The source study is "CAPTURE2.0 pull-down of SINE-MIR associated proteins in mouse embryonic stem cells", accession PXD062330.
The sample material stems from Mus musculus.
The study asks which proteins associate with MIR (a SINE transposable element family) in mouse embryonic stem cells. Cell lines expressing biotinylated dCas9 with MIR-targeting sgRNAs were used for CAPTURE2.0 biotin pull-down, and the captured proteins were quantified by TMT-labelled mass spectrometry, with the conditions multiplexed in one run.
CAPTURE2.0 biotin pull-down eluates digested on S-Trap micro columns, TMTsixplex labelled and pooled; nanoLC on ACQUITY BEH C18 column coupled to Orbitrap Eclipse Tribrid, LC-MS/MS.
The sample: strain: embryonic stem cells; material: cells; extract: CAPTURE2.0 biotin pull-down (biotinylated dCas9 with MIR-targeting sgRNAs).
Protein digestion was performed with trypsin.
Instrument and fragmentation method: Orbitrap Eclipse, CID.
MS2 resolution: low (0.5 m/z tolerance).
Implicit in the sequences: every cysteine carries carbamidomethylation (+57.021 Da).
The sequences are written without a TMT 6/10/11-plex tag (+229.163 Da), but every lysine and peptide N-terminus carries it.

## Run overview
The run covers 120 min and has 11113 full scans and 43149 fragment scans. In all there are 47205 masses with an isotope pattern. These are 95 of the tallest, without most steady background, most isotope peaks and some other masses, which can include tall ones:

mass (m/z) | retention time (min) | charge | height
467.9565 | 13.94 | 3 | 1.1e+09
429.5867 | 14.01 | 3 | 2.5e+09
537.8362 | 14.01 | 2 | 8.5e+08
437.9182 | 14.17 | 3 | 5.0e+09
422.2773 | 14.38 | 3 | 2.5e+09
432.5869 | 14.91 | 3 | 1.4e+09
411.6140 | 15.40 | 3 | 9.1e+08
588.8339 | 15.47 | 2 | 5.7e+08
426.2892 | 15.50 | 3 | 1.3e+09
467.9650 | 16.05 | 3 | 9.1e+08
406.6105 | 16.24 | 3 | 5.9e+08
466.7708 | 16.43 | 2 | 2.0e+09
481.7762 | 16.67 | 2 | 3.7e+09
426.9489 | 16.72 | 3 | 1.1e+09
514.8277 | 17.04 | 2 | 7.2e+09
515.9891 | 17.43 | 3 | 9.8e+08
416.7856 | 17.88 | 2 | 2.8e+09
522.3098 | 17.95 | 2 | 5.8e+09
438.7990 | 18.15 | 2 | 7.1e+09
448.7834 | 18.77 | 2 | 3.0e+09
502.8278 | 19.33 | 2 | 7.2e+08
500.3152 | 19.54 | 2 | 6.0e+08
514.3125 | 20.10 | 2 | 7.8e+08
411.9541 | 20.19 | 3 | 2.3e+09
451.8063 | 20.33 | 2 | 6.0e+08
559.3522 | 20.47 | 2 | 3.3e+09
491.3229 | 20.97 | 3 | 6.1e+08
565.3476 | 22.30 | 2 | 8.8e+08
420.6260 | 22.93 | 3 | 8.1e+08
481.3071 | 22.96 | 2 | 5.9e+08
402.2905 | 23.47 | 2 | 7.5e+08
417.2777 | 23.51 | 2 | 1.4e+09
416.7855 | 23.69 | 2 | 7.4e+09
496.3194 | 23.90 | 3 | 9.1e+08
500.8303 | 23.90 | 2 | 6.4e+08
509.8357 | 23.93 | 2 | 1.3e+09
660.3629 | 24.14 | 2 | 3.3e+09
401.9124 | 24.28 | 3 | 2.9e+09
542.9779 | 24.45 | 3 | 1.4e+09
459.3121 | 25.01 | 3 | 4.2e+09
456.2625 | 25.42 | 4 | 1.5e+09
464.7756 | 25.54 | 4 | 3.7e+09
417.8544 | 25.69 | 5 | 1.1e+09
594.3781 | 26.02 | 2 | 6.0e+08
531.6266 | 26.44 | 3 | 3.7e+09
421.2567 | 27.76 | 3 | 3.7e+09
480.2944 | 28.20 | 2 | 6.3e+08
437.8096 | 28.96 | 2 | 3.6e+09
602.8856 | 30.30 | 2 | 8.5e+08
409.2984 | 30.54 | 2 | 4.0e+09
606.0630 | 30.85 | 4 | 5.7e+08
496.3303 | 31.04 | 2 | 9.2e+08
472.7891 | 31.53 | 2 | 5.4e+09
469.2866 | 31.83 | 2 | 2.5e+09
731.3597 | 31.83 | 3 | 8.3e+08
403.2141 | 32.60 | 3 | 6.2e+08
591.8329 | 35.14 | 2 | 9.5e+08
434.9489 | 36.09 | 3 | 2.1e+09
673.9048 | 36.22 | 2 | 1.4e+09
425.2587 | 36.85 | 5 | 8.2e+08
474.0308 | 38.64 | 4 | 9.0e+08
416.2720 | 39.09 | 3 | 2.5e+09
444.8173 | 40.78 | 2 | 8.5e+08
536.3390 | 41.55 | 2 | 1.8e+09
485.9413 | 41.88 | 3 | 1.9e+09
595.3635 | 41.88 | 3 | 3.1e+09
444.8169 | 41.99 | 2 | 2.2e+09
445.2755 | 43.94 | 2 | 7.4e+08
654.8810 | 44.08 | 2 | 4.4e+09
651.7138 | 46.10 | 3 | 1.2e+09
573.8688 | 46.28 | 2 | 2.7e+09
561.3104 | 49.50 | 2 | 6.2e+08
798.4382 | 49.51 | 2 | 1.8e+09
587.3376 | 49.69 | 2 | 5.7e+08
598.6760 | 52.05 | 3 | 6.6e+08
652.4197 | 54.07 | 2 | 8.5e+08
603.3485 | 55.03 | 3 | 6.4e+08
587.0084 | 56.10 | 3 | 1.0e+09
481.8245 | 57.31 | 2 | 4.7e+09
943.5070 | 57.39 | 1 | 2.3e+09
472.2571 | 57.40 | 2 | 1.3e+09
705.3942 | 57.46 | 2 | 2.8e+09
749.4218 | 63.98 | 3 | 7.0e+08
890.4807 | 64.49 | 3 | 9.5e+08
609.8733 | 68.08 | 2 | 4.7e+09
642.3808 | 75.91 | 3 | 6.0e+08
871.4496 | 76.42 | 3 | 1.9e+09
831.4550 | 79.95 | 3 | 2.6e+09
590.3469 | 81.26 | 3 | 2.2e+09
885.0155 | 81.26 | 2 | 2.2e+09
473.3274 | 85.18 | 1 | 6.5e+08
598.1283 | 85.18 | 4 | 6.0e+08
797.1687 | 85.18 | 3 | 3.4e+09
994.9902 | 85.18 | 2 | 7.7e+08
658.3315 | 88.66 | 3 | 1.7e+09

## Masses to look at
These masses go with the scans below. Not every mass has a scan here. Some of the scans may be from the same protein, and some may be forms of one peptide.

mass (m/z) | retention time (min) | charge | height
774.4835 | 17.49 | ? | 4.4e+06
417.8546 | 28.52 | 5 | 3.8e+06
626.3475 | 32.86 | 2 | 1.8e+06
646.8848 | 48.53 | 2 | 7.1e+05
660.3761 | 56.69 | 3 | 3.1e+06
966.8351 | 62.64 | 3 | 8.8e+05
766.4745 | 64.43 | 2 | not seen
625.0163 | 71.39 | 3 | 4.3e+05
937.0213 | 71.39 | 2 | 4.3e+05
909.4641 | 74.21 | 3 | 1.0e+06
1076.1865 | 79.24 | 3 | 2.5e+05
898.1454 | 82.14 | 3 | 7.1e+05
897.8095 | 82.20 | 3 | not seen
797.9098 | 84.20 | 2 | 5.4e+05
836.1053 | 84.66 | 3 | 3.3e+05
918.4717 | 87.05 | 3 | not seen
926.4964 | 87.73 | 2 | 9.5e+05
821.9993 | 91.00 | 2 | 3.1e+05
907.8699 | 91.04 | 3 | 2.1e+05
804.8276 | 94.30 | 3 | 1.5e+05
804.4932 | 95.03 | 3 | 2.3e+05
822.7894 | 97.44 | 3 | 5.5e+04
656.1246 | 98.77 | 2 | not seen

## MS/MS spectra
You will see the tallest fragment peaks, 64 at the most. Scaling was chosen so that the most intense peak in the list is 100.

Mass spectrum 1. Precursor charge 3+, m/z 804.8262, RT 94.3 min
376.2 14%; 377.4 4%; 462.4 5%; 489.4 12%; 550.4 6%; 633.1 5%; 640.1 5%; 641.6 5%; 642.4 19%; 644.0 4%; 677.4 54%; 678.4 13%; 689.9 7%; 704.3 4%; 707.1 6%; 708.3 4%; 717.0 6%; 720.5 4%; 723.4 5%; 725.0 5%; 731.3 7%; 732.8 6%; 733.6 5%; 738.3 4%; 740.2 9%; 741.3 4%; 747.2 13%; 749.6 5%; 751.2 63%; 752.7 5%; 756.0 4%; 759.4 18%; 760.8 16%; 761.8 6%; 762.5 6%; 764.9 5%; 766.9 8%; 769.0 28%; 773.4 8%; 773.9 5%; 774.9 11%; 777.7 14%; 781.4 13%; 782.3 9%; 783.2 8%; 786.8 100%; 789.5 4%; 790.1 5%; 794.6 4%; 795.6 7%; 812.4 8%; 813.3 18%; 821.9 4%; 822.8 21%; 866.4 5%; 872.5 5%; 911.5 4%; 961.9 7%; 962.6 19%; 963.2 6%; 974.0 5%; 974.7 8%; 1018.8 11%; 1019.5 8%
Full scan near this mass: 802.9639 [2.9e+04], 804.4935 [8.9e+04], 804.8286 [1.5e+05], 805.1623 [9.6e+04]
Suggested sequence: ELLDGNQVLAAFVPLLLK at M+1 (tentative, 50%); ELLDGN[+0.9840]QVLAAFVPLLLK (speculative, 10%); another sequence or form (tentative, 40%)
The 1 Da shift has two readings: isotope or deamidation.
Peak identities (first sequence): 376.2 = y1, 377.4 = y1 M+1, 489.4 = y2, 677.4 = b11²⁺, 707.1 = y11²⁺, 751.2 = b12²⁺

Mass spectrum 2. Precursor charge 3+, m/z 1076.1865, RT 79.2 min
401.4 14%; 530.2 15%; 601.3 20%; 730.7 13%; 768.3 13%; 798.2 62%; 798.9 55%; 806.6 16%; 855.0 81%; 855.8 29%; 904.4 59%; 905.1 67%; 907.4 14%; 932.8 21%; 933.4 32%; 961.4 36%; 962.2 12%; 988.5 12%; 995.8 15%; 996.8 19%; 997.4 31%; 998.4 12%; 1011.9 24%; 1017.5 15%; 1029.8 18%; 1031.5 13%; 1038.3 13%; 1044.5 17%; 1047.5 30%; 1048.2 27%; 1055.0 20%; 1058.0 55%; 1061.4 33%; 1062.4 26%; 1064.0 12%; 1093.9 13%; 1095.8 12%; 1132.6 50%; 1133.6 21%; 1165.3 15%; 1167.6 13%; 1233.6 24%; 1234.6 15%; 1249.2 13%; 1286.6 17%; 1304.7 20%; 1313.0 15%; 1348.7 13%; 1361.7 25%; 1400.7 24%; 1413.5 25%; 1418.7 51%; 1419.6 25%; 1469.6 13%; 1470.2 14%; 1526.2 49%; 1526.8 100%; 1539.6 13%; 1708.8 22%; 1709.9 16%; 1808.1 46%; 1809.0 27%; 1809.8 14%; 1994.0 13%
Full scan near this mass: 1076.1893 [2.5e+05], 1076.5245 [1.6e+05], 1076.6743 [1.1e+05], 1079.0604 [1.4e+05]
Suggested sequence: TASSETTMEEELGLVGGATADDTEAELIR at M+1 (firm, 99%)
Peak identities: 401.4 = y3, 601.3 = y5, 855.0 = b14²⁺, 904.4 = b15²⁺, 907.4 = b7, 933.4 = b16²⁺, 961.4 = b17²⁺, 997.4 = b18²⁺, 1044.5 = y9-NH3, 1047.5 = b19²⁺, 1061.4 = y9, 1062.4 = y9 M+1, 1132.6 = y10, 1133.6 = y10 M+1, 1167.6 = b9, 1233.6 = y11, 1234.6 = y11 M+1, 1286.6 = y12-H2O, 1304.7 = y12, 1313.0 = b24²⁺, 1348.7 = b25²⁺, 1361.7 = y13, 1400.7 = y14-H2O, 1413.5 = b26²⁺, 1418.7 = y14, 1419.6 = y14 M+1, 1469.6 = b27²⁺, 1526.2 = b28²⁺, 1708.8 = b14, 1709.9 = b14 M+1

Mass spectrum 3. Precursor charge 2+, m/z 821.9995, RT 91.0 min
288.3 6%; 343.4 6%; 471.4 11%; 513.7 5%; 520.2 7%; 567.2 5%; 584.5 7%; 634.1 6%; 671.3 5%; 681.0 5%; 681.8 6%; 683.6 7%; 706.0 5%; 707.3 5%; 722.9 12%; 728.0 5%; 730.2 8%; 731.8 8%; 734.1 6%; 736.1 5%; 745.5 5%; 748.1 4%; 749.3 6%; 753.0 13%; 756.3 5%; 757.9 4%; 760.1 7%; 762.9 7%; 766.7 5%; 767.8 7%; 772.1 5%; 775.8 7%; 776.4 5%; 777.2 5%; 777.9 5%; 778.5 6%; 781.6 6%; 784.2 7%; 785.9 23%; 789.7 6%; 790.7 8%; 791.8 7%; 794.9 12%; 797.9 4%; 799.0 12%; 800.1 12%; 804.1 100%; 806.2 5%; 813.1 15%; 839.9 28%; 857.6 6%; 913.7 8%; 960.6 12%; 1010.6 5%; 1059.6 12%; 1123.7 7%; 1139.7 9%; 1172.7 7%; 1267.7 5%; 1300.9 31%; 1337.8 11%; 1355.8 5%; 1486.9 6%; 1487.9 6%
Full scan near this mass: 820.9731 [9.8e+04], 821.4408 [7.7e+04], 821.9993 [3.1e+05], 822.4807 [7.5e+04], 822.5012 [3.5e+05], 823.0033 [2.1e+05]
Suggested sequence: IQIVTEIISEIR (firm, 99%)
Peak identities: 288.3 = y2, 343.4 = b1, 471.4 = b2, 584.5 = b3, 683.6 = b4, 766.7 = b5-H2O, 813.1 = parent-H2O²⁺, 913.7 = b6, 960.6 = y8, 1059.6 = y9, 1139.7 = b8, 1172.7 = y10, 1300.9 = y11, 1337.8 = b10-H2O, 1355.8 = b10

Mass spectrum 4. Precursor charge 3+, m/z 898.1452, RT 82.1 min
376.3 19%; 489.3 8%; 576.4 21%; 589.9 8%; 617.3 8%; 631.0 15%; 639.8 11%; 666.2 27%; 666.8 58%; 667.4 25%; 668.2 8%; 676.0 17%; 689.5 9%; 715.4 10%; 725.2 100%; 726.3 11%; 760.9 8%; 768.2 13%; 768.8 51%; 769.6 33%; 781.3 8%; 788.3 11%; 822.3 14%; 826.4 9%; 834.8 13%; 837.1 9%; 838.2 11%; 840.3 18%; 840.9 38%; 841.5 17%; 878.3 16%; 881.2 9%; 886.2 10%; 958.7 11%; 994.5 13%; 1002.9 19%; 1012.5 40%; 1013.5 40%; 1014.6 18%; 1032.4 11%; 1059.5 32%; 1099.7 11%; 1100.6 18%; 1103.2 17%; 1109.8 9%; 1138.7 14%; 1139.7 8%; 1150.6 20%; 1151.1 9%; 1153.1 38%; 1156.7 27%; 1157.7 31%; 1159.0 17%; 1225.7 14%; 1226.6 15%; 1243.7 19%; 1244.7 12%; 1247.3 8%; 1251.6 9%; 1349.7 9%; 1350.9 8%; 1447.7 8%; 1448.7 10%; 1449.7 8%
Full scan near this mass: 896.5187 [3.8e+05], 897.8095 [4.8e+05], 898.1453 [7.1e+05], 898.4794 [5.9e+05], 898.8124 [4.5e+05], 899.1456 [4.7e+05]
Suggested sequence: GMYLSPEGLTAVSGSPDLANLTLR at M+1 (good, 90%)
Peak identities: 725.2 = b12²⁺, 768.8 = b13²⁺, 781.3 = b5, 840.9 = b15²⁺, 878.3 = b6, 1002.9 = b18²⁺, 1012.5 = y9, 1099.7 = y10, 1138.7 = y11-H2O, 1139.7 = y11-H2O M+1, 1156.7 = y11, 1243.7 = y12, 1244.7 = y12 M+1, 1349.7 = b11, 1350.9 = b11 M+1, 1448.7 = b12, 1449.7 = b12 M+1

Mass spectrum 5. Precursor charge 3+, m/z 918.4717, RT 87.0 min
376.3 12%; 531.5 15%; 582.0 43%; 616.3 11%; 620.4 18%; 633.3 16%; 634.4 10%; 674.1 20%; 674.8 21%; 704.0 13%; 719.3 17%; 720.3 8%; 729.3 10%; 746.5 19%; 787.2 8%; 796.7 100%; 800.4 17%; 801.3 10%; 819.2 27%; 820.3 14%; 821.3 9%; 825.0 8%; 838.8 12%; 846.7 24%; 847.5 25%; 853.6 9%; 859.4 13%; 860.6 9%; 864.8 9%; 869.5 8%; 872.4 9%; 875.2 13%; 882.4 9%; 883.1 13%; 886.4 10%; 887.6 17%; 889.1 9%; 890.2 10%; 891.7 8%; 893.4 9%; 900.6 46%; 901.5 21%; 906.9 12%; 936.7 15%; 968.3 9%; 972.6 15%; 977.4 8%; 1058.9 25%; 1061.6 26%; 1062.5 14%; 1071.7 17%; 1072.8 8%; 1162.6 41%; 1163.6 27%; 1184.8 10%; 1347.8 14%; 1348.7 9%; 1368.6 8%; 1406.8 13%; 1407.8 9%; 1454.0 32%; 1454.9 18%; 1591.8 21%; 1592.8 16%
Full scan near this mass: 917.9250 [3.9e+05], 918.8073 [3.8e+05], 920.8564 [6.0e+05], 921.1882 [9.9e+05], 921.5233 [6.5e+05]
Suggested sequence: SLADLANFTPFPDEWTVEDK (firm, 99%)
Peak identities: 376.3 = y1, 582.0 = b9²⁺, 616.3 = b4, 620.4 = y3, 704.0 = b11²⁺, 719.3 = y4, 720.3 = y4 M+1, 787.2 = y11-H2O²⁺, 796.7 = y11²⁺, 800.4 = b6, 801.3 = b6 M+1, 977.4 = y14²⁺, 1061.6 = b8, 1062.5 = b8 M+1, 1162.6 = b9 or y18²⁺, 1347.8 = y9, 1348.7 = y9 M+1, 1406.8 = b11, 1407.8 = b11 M+1, 1591.8 = y11, 1592.8 = y11 M+1

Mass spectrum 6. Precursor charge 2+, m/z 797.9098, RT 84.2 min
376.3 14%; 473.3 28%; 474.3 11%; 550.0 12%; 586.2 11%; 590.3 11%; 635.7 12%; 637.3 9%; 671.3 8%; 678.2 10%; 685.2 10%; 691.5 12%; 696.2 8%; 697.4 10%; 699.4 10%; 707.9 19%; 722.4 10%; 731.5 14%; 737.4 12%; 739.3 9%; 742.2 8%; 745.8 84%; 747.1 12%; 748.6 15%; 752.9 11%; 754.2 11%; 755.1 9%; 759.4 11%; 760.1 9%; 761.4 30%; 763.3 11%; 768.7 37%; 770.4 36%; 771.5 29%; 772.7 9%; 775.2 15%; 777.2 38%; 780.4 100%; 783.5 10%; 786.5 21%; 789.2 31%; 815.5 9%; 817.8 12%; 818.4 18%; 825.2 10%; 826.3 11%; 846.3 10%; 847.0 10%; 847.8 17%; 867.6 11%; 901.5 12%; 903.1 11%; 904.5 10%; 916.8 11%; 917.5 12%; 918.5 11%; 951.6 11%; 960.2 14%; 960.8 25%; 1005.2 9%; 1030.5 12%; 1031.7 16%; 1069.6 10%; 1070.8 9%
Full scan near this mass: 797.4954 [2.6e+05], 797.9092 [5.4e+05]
Suggested sequence: LNLAEFLNEDTS (good, 90%)
Peak identities: 678.2 = y6, 770.4 = b5, 789.2 = parent-H2O²⁺, 825.2 = y7, 917.5 = b6, 1030.5 = b7

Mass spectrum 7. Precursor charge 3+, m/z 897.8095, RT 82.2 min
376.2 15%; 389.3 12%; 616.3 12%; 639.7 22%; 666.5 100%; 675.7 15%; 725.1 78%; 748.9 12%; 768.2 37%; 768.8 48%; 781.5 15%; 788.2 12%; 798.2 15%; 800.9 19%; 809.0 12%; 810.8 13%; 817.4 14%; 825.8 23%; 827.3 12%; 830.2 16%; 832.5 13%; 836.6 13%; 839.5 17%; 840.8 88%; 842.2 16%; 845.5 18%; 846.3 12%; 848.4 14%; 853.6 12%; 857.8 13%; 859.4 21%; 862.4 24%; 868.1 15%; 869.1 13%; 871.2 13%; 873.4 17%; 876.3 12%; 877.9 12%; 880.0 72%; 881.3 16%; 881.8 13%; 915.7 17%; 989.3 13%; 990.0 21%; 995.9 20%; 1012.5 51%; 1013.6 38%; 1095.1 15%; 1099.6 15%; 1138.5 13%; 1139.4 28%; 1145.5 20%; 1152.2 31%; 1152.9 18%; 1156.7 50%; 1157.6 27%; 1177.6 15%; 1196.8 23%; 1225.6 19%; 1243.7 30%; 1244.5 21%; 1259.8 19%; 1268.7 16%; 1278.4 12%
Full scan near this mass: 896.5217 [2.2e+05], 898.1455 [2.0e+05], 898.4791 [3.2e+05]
Suggested sequence: GMYLSPEGLTAVSGSPDLANLTLR (good, 90%)
Peak identities: 389.3 = y3, 616.3 = y5, 725.1 = b12²⁺, 768.8 = b13²⁺, 781.5 = b5, 840.8 = b15²⁺, 880.0 = b16-H2O²⁺, 915.7 = y8, 1012.5 = y9, 1013.6 = y9 M+1, 1099.6 = y10, 1152.2 = b21²⁺, 1156.7 = y11, 1157.6 = y11 M+1, 1177.6 = b9, 1243.7 = y12, 1244.5 = y12 M+1

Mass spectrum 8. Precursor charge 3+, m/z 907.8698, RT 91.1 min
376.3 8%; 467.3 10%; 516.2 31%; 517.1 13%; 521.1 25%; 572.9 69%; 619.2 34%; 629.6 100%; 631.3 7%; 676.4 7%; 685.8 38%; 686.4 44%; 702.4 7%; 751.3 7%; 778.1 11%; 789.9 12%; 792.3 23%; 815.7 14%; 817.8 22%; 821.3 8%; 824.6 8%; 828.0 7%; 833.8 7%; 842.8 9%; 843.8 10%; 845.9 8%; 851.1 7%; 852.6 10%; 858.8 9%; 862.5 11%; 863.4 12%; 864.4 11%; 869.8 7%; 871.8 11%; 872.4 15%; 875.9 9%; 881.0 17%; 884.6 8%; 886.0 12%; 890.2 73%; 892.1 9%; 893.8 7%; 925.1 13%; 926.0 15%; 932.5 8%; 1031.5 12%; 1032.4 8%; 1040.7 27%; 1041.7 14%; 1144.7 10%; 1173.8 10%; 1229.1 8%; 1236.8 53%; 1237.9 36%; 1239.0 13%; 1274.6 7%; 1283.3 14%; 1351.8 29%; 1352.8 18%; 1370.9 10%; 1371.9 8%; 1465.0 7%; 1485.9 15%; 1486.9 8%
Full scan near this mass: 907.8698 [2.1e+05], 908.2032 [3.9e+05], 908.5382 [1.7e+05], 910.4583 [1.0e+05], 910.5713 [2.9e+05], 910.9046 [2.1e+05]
Suggested sequence: GQVSEMAVLLIDPVPQIAALAK (firm, 99%)
Peak identities: 376.3 = y1, 516.2 = b8²⁺, 521.1 = y8²⁺, 572.9 = b9²⁺, 619.2 = y10²⁺, 629.6 = b10²⁺, 676.4 = y11²⁺, 686.4 = b11²⁺, 789.9 = y13²⁺, 792.3 = b13²⁺, 815.7 = y6, 881.0 = b15-H2O²⁺, 890.2 = b15²⁺, 932.5 = b7, 1031.5 = b8, 1032.4 = b8 M+1, 1040.7 = y8, 1041.7 = y8 M+1, 1144.7 = b9, 1173.8 = b21²⁺, 1236.8 = y10, 1237.9 = y10 M+1, 1351.8 = y11, 1370.9 = b11, 1371.9 = b11 M+1, 1465.0 = y12, 1485.9 = b12, 1486.9 = b12 M+1

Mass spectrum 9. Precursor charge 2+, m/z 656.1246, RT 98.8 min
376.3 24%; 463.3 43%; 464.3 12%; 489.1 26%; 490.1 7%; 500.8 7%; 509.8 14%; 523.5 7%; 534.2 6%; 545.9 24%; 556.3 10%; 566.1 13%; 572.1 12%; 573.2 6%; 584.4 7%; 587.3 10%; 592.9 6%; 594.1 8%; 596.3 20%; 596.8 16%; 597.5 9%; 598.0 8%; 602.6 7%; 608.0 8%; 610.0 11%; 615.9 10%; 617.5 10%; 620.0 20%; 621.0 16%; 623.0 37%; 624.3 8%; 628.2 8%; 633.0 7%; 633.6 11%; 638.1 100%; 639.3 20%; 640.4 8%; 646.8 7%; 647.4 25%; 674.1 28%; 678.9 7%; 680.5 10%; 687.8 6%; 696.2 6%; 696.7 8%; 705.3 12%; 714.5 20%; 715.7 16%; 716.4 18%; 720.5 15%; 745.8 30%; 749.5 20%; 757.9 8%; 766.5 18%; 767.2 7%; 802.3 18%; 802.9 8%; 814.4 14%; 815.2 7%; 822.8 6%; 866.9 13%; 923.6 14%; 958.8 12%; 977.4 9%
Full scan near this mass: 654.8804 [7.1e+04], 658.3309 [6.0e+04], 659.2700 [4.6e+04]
Suggested sequence: not identified

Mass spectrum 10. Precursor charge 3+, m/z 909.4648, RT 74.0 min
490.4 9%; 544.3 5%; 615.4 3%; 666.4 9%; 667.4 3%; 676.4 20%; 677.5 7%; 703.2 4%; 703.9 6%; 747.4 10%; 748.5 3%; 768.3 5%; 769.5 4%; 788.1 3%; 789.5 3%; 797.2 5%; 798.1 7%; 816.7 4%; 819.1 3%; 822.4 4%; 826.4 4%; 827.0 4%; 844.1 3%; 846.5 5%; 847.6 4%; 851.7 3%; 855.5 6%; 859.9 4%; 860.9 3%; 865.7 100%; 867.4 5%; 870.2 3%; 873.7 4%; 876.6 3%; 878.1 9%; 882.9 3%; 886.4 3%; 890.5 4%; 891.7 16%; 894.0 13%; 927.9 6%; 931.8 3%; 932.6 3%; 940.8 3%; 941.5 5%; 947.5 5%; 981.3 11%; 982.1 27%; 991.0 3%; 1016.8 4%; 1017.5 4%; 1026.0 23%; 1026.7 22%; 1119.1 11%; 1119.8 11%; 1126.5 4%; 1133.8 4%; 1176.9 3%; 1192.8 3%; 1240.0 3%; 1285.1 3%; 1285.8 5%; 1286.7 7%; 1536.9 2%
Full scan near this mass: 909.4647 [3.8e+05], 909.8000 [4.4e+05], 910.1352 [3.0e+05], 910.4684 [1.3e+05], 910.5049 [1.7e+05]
Suggested sequence: YDSAPATDGSGTALGWTVAWKN (good, 90%)
Peak identities: 490.4 = y2, 666.4 = b4, 667.4 = b4 M+1, 676.4 = y3, 677.5 = y3 M+1, 747.4 = y4, 748.5 = y4 M+1, 846.5 = y5, 865.7 = b21³⁺, 890.5 = b16²⁺, 947.5 = y6, 1026.0 = b19²⁺, 1119.1 = b20²⁺, 1133.8 = y7, 1285.8 = y9-H2O, 1286.7 = y9-NH3, 1536.9 = b14

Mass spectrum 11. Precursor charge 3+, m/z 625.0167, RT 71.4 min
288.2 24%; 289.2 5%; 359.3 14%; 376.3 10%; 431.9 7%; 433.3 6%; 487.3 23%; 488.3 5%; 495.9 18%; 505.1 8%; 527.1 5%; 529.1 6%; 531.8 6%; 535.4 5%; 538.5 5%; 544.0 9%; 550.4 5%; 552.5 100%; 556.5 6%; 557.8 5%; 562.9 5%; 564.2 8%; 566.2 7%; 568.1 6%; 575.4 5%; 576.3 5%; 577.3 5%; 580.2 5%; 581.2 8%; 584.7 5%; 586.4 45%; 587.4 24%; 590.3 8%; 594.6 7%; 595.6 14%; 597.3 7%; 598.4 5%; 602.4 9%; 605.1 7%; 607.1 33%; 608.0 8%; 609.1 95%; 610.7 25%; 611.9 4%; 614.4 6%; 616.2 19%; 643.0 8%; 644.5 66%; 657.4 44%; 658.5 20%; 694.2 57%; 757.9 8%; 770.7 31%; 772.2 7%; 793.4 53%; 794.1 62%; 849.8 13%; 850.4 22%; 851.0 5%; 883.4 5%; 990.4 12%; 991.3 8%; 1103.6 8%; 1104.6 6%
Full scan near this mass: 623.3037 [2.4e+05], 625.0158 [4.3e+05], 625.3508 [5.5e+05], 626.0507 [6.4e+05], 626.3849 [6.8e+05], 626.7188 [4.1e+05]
Suggested sequence: WTTDEQLLAVQAIR (good, 90%)
Peak identities: 288.2 = y2, 359.3 = y3, 487.3 = y4, 488.3 = y4 M+1, 495.9 = b6²⁺, 552.5 = b7²⁺, 586.4 = y5, 590.3 = a3, 609.1 = b8²⁺, 644.5 = b9²⁺, 657.4 = y6, 658.5 = y6 M+1, 694.2 = b10²⁺, 757.9 = b11²⁺, 793.4 = b12²⁺, 850.4 = b13²⁺, 990.4 = b6, 991.3 = b6 M+1, 1103.6 = b7, 1104.6 = b7 M+1

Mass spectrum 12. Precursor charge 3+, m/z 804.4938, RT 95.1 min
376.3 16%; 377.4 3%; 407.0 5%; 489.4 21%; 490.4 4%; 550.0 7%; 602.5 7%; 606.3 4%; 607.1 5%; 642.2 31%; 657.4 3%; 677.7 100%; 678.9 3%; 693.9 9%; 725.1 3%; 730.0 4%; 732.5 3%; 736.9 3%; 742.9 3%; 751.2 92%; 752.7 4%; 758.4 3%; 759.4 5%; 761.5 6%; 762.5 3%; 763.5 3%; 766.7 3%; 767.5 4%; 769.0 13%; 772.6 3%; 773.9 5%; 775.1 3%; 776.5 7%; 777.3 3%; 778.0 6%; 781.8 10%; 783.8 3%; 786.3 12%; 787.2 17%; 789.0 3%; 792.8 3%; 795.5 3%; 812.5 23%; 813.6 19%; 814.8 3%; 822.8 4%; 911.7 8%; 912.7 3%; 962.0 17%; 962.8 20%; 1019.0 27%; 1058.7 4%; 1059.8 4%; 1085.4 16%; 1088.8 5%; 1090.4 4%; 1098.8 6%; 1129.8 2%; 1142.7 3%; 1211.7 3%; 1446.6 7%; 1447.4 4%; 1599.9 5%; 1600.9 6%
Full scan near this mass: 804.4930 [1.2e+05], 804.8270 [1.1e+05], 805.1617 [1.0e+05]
Suggested sequence: ELLDGNQVLAAFVPLLLK (firm, 99%)
Peak identities: 376.3 = y1, 377.4 = y1 M+1, 407.0 = y5²⁺, 489.4 = y2, 490.4 = y2 M+1, 602.5 = y3, 642.2 = b10²⁺, 657.4 = y10²⁺, 677.7 = b11²⁺, 751.2 = b12²⁺, 812.5 = y5, 911.7 = y6, 912.7 = y6 M+1, 962.0 = b16²⁺ or y16-H2O²⁺, 1019.0 = b17²⁺, 1058.7 = y7, 1129.8 = y8, 1211.7 = b9, 1599.9 = b13

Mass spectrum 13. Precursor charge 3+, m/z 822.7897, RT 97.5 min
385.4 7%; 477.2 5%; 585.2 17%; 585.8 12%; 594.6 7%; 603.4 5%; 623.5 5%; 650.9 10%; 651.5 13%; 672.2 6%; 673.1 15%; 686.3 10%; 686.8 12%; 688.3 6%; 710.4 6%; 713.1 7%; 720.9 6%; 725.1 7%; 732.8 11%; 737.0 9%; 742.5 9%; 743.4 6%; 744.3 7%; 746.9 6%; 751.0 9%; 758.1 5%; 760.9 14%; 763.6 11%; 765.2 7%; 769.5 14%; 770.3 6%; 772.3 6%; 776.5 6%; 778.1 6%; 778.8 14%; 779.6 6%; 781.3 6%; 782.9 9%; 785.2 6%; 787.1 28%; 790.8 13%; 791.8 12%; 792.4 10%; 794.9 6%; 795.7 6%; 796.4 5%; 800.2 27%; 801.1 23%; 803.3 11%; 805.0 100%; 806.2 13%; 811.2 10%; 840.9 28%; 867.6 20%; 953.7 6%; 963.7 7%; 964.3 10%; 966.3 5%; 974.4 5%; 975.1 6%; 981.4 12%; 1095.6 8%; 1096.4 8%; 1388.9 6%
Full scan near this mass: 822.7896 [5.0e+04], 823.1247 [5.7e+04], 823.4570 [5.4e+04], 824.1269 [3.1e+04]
Suggested sequence: NAIQLLASFLANNPFSCK (good, 90%)
Peak identities: 594.6 = b9²⁺, 623.5 = y3, 650.9 = b10²⁺, 686.8 = b11²⁺, 769.5 = b5, 867.6 = y5, 953.7 = b7, 966.3 = b16²⁺, 981.4 = y6, 1095.6 = y7

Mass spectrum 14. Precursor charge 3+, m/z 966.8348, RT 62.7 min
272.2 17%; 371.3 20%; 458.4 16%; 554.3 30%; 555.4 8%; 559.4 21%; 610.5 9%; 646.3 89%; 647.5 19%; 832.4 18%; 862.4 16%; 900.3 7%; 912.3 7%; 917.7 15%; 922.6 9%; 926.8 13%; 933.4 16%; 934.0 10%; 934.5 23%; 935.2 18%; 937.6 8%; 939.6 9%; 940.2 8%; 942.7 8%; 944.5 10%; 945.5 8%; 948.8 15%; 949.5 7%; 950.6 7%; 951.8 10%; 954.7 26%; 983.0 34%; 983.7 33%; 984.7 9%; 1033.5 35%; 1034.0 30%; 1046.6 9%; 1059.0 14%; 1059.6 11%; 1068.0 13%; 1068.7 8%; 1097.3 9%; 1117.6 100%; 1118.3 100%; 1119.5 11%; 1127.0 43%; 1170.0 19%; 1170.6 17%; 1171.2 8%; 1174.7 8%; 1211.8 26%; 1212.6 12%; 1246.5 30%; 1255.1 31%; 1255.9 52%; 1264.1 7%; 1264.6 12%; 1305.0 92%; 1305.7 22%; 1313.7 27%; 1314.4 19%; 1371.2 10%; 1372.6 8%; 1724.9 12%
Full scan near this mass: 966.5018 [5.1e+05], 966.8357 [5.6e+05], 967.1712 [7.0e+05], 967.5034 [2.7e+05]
Suggested sequence: GAPVPATALEEDDEVQITSVSTSVPR at M+1 (good, 90%)
Peak identities: 272.2 = y2, 371.3 = y3, 458.4 = y4, 554.3 = b4, 555.4 = b4 M+1, 559.4 = y5, 646.3 = y6, 647.5 = y6 M+1, 832.4 = y8, 862.4 = b15²⁺, 917.7 = b16-H2O²⁺, 926.8 = b16²⁺, 933.4 = y9, 983.0 = b17²⁺, 1033.5 = b18²⁺, 1046.6 = y10, 1068.0 = b19-H2O²⁺, 1117.6 = b20-H2O²⁺, 1127.0 = b20²⁺, 1170.0 = b21²⁺, 1174.7 = y11, 1211.8 = b22-H2O²⁺, 1255.1 = b23-H2O²⁺, 1264.1 = b23²⁺, 1313.7 = b24²⁺

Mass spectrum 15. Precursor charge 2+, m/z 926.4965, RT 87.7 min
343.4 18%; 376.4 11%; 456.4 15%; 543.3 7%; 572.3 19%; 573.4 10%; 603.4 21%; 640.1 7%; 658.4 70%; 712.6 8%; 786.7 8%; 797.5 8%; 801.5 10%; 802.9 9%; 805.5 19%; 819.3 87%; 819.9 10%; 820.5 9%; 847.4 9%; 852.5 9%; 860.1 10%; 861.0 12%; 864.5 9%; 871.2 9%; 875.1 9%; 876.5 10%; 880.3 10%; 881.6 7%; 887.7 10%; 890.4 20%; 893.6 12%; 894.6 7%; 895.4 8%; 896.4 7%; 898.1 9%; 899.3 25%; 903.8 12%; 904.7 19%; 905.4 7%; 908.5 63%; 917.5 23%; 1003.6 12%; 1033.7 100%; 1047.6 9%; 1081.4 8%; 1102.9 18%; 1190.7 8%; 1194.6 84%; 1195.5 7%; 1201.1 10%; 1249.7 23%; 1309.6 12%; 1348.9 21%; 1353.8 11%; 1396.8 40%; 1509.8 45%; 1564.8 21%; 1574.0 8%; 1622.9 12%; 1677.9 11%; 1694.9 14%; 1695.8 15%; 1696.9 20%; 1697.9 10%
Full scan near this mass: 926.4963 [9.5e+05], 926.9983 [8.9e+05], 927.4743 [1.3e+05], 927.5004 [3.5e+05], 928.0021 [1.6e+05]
Suggested sequence: LLSDFLDSEVSELR (firm, 99%)
Peak identities: 343.4 = b1, 456.4 = b2, 543.3 = b3, 603.4 = y5, 658.4 = b4, 801.5 = y7-H2O, 805.5 = b5, 819.3 = y7, 917.5 = parent-H2O²⁺, 1033.7 = b7, 1047.6 = y9, 1194.6 = y10, 1195.5 = y10 M+1, 1249.7 = b9, 1309.6 = y11, 1348.9 = b10, 1396.8 = y12, 1509.8 = y13, 1564.8 = b12, 1677.9 = b13

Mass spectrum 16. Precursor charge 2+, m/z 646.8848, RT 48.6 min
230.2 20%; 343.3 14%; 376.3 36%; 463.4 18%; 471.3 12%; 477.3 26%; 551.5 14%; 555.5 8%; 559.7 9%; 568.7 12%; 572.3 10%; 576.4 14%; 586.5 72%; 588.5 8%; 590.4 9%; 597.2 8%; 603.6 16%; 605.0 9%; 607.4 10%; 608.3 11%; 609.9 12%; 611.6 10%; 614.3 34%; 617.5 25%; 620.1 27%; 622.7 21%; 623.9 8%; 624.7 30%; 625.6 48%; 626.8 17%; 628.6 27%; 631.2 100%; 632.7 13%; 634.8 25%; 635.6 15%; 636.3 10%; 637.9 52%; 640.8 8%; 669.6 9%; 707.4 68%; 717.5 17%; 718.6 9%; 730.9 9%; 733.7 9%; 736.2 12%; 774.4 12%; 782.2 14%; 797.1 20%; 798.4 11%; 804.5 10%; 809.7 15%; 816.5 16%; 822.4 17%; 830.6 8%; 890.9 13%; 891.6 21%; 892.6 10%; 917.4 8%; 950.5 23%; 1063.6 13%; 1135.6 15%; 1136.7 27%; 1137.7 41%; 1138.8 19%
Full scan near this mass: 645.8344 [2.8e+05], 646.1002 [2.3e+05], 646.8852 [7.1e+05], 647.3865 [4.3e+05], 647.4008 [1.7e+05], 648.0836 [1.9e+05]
Suggested sequence: LQDMVTK (firm, 99%)
Peak identities: 343.3 = b1, 376.3 = y1, 471.3 = b2, 477.3 = y2, 576.4 = y3, 586.5 = b3, 637.9 = parent-H2O²⁺, 707.4 = y4, 717.5 = b4, 718.6 = b4 M+1, 816.5 = b5, 822.4 = y5, 917.4 = b6, 950.5 = y6

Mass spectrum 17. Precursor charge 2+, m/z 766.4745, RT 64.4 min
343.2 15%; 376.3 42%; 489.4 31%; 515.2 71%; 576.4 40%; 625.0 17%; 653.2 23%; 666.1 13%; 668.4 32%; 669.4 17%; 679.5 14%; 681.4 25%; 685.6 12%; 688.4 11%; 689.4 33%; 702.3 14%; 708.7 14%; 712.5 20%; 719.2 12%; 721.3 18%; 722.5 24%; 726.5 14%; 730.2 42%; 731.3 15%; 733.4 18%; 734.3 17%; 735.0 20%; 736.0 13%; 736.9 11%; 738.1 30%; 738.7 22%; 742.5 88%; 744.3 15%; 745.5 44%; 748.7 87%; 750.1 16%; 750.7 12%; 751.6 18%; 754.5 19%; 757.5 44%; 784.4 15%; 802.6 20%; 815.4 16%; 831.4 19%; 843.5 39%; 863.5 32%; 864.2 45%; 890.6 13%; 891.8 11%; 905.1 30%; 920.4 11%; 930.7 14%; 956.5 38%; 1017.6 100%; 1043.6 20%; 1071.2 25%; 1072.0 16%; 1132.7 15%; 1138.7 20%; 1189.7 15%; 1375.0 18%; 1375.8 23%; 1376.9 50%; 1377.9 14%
Suggested sequence: GLDSQLISLK (firm, 98%)
Peak identities: 376.3 = y1, 489.4 = y2, 515.2 = b3, 576.4 = y3, 689.4 = y4, 712.5 = b5-H2O, 730.2 = b5, 731.3 = b5 M+1, 757.5 = parent-H2O²⁺, 802.6 = y5, 843.5 = b6, 930.7 = y6, 956.5 = b7, 1017.6 = y7, 1043.6 = b8, 1132.7 = y8, 1138.7 = b9-H2O

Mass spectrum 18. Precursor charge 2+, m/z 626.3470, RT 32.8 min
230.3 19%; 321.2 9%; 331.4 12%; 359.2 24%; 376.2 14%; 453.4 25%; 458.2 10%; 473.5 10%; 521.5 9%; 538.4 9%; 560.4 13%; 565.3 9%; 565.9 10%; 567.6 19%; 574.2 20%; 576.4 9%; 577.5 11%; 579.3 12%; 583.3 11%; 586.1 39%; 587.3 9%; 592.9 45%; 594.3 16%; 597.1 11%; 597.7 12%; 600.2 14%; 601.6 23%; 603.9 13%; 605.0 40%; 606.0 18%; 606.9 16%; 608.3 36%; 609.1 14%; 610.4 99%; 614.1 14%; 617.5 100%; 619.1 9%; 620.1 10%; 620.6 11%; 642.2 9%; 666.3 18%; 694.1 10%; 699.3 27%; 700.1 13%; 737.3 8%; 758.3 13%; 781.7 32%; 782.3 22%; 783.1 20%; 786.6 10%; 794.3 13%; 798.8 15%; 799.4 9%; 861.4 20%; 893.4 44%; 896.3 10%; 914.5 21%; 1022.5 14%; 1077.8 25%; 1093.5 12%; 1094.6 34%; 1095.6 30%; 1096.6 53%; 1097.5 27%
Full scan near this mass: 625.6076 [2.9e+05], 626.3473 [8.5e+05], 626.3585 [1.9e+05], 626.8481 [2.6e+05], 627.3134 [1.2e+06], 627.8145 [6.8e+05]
Suggested sequence: EVQISQYR (firm, 99%)
Peak identities: 321.2 = y2-NH3, 359.2 = b1, 458.2 = b2, 586.1 = b3, 617.5 = parent-H2O²⁺, 666.3 = y5, 699.3 = b4, 700.1 = b4 M+1, 786.6 = b5, 794.3 = y6, 893.4 = y7, 914.5 = b6

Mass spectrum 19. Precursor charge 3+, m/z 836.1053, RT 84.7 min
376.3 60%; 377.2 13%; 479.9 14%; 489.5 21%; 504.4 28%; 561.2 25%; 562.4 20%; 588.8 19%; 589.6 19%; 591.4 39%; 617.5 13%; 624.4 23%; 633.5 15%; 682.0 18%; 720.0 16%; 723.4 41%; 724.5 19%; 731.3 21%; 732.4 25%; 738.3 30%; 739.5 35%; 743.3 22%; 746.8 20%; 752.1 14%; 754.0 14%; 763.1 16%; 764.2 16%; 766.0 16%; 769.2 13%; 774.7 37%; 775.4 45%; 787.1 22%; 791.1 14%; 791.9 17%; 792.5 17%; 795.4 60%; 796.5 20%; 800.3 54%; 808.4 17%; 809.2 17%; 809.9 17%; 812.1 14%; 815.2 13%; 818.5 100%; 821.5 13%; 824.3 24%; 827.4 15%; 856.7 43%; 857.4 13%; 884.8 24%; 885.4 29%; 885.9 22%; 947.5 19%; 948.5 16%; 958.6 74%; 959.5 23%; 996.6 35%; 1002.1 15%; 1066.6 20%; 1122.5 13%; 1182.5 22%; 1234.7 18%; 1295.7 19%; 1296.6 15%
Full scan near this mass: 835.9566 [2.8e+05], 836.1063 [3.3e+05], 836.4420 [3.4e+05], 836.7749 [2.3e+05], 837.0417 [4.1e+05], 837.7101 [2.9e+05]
Suggested sequence: QEMLVQYLQDAYGFSQK (firm, 99%)
Peak identities: 376.3 = y1, 377.2 = y1 M+1, 479.9 = y6²⁺ or b6²⁺, 504.4 = y2, 591.4 = y3, 682.0 = b9²⁺, 738.3 = y4, 739.5 = b10²⁺, 766.0 = b11-H2O²⁺ or y11-H2O²⁺, 774.7 = y11²⁺ or b11²⁺, 795.4 = y5, 796.5 = y5 M+1, 856.7 = b12²⁺, 885.4 = b13²⁺, 1234.7 = b8

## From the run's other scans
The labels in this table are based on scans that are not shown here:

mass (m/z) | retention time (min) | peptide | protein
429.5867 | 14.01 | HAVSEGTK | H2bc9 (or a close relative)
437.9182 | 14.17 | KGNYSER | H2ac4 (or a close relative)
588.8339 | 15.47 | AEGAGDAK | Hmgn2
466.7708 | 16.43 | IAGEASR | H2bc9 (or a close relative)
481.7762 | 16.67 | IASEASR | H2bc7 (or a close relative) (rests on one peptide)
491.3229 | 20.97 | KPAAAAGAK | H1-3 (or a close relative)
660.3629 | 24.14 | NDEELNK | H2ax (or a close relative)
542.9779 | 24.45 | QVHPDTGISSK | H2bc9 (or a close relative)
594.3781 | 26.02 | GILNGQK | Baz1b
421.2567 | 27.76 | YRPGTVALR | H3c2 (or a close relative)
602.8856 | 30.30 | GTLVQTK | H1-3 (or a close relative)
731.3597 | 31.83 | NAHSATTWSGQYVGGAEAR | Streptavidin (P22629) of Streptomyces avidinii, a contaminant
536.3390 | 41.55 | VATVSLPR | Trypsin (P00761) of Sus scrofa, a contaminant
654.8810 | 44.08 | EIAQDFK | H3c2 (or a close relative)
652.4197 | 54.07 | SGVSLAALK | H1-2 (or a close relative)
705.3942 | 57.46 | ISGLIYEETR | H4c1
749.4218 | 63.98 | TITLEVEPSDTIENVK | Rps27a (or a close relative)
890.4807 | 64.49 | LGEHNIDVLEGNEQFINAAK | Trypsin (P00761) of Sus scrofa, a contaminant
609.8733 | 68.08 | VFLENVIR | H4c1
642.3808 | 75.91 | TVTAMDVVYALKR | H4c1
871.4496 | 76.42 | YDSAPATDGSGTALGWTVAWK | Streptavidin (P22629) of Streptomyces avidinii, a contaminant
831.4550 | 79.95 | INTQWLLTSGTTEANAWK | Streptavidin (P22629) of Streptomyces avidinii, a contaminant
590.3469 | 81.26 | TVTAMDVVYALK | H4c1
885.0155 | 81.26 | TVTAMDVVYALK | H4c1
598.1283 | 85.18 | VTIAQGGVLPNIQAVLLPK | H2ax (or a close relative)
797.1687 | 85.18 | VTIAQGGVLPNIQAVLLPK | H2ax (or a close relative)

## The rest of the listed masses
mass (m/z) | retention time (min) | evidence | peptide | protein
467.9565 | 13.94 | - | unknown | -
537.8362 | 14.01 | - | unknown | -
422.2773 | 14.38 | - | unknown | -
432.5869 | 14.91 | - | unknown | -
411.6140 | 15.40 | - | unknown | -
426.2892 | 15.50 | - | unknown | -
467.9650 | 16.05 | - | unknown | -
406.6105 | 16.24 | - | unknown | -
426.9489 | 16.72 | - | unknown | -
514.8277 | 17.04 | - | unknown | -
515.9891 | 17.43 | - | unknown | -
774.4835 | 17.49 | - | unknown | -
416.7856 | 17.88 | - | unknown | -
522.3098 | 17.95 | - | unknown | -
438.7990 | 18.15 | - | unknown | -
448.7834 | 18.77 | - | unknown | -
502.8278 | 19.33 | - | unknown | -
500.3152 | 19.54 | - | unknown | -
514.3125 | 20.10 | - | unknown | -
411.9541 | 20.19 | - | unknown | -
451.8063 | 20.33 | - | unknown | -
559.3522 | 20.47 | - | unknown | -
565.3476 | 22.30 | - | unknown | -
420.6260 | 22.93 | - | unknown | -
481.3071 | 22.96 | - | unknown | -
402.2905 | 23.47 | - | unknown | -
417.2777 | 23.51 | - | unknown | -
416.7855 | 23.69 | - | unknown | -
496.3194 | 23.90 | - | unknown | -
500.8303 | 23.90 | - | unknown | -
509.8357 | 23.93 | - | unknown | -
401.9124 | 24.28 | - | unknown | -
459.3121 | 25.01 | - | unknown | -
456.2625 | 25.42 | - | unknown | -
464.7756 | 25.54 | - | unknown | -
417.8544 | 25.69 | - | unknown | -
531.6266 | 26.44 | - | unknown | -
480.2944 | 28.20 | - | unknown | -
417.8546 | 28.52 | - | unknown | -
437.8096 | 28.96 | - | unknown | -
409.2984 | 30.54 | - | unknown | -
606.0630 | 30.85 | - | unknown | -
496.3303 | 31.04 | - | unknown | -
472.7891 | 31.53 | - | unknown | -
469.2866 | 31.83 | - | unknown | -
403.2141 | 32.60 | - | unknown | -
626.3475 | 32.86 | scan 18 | EVQISQYR | Rcor2
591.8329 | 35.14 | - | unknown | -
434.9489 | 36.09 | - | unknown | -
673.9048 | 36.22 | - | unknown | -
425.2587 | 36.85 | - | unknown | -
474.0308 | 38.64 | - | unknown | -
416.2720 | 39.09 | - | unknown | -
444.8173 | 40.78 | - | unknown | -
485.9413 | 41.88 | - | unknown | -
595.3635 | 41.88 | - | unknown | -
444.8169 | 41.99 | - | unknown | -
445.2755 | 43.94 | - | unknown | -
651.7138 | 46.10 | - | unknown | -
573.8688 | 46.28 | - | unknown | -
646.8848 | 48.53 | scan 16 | LQDMVTK | Ncapd2 (or a close relative)
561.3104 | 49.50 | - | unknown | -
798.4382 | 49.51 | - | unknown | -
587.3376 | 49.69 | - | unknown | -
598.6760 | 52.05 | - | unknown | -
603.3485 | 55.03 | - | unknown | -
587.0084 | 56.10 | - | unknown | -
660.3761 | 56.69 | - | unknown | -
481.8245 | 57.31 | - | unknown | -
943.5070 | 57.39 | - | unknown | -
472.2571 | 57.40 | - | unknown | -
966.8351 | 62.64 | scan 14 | GAPVPATALEEDDEVQITSVSTSVPR at M+1 | Rcor2
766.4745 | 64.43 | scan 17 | GLDSQLISLK | Rcor2
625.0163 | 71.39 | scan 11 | WTTDEQLLAVQAIR | Rcor2
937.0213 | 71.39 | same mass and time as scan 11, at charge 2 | WTTDEQLLAVQAIR | Rcor2
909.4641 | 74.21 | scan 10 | YDSAPATDGSGTALGWTVAWKN | Streptavidin (P22629) of Streptomyces avidinii, a contaminant
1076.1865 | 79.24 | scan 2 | TASSETTMEEELGLVGGATADDTEAELIR at M+1 | Ncapd2
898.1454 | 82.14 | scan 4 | GMYLSPEGLTAVSGSPDLANLTLR at M+1 | Rcor2
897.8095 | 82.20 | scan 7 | GMYLSPEGLTAVSGSPDLANLTLR | Rcor2
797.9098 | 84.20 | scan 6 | LNLAEFLNEDTS | Ncapg
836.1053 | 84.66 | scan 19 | QEMLVQYLQDAYGFSQK | Ncapd2
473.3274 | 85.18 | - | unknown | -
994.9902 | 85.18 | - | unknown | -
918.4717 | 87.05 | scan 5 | SLADLANFTPFPDEWTVEDK | Rcor2
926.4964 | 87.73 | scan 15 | LLSDFLDSEVSELR | Ncapg
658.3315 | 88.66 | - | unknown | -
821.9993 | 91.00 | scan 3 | IQIVTEIISEIR | Ncapg
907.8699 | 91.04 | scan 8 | GQVSEMAVLLIDPVPQIAALAK | Ncapd2
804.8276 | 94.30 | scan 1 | ELLDGNQVLAAFVPLLLK at M+1 (uncertain) | Ncapd2, if the peptide is right
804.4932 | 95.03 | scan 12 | ELLDGNQVLAAFVPLLLK | Ncapd2
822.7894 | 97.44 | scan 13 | NAIQLLASFLANNPFSCK | Ncapd2
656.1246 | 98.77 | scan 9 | unknown | -

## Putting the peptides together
- Scans 2, 8, 12, 13, 16 and 19: 6 peptides of Condensin complex subunit 1 (Ncapd2, Q8K2Z4). These scans cover residues 423-440, 607-623, 839-845, 959-987, 993-1010 and 1119-1140 of its 1392 residues. 1 of the peptides could also come from a close relative. Scan 1 may belong here too.
- Scans 3, 6 and 15: 3 peptides of Non-SMC condensin I complex, subunit G (Ncapg, E9PWG6). These scans cover residues 459-470, 693-706 and 993-1004 of its 1004 residues.
- Scans 4, 5, 7, 11, 14, 17 and 18: 6 peptides of REST corepressor 2 (Rcor2, Q8C796). These scans cover residues 121-140, 242-249, 262-295, 332-345 and 406-431 of its 523 residues.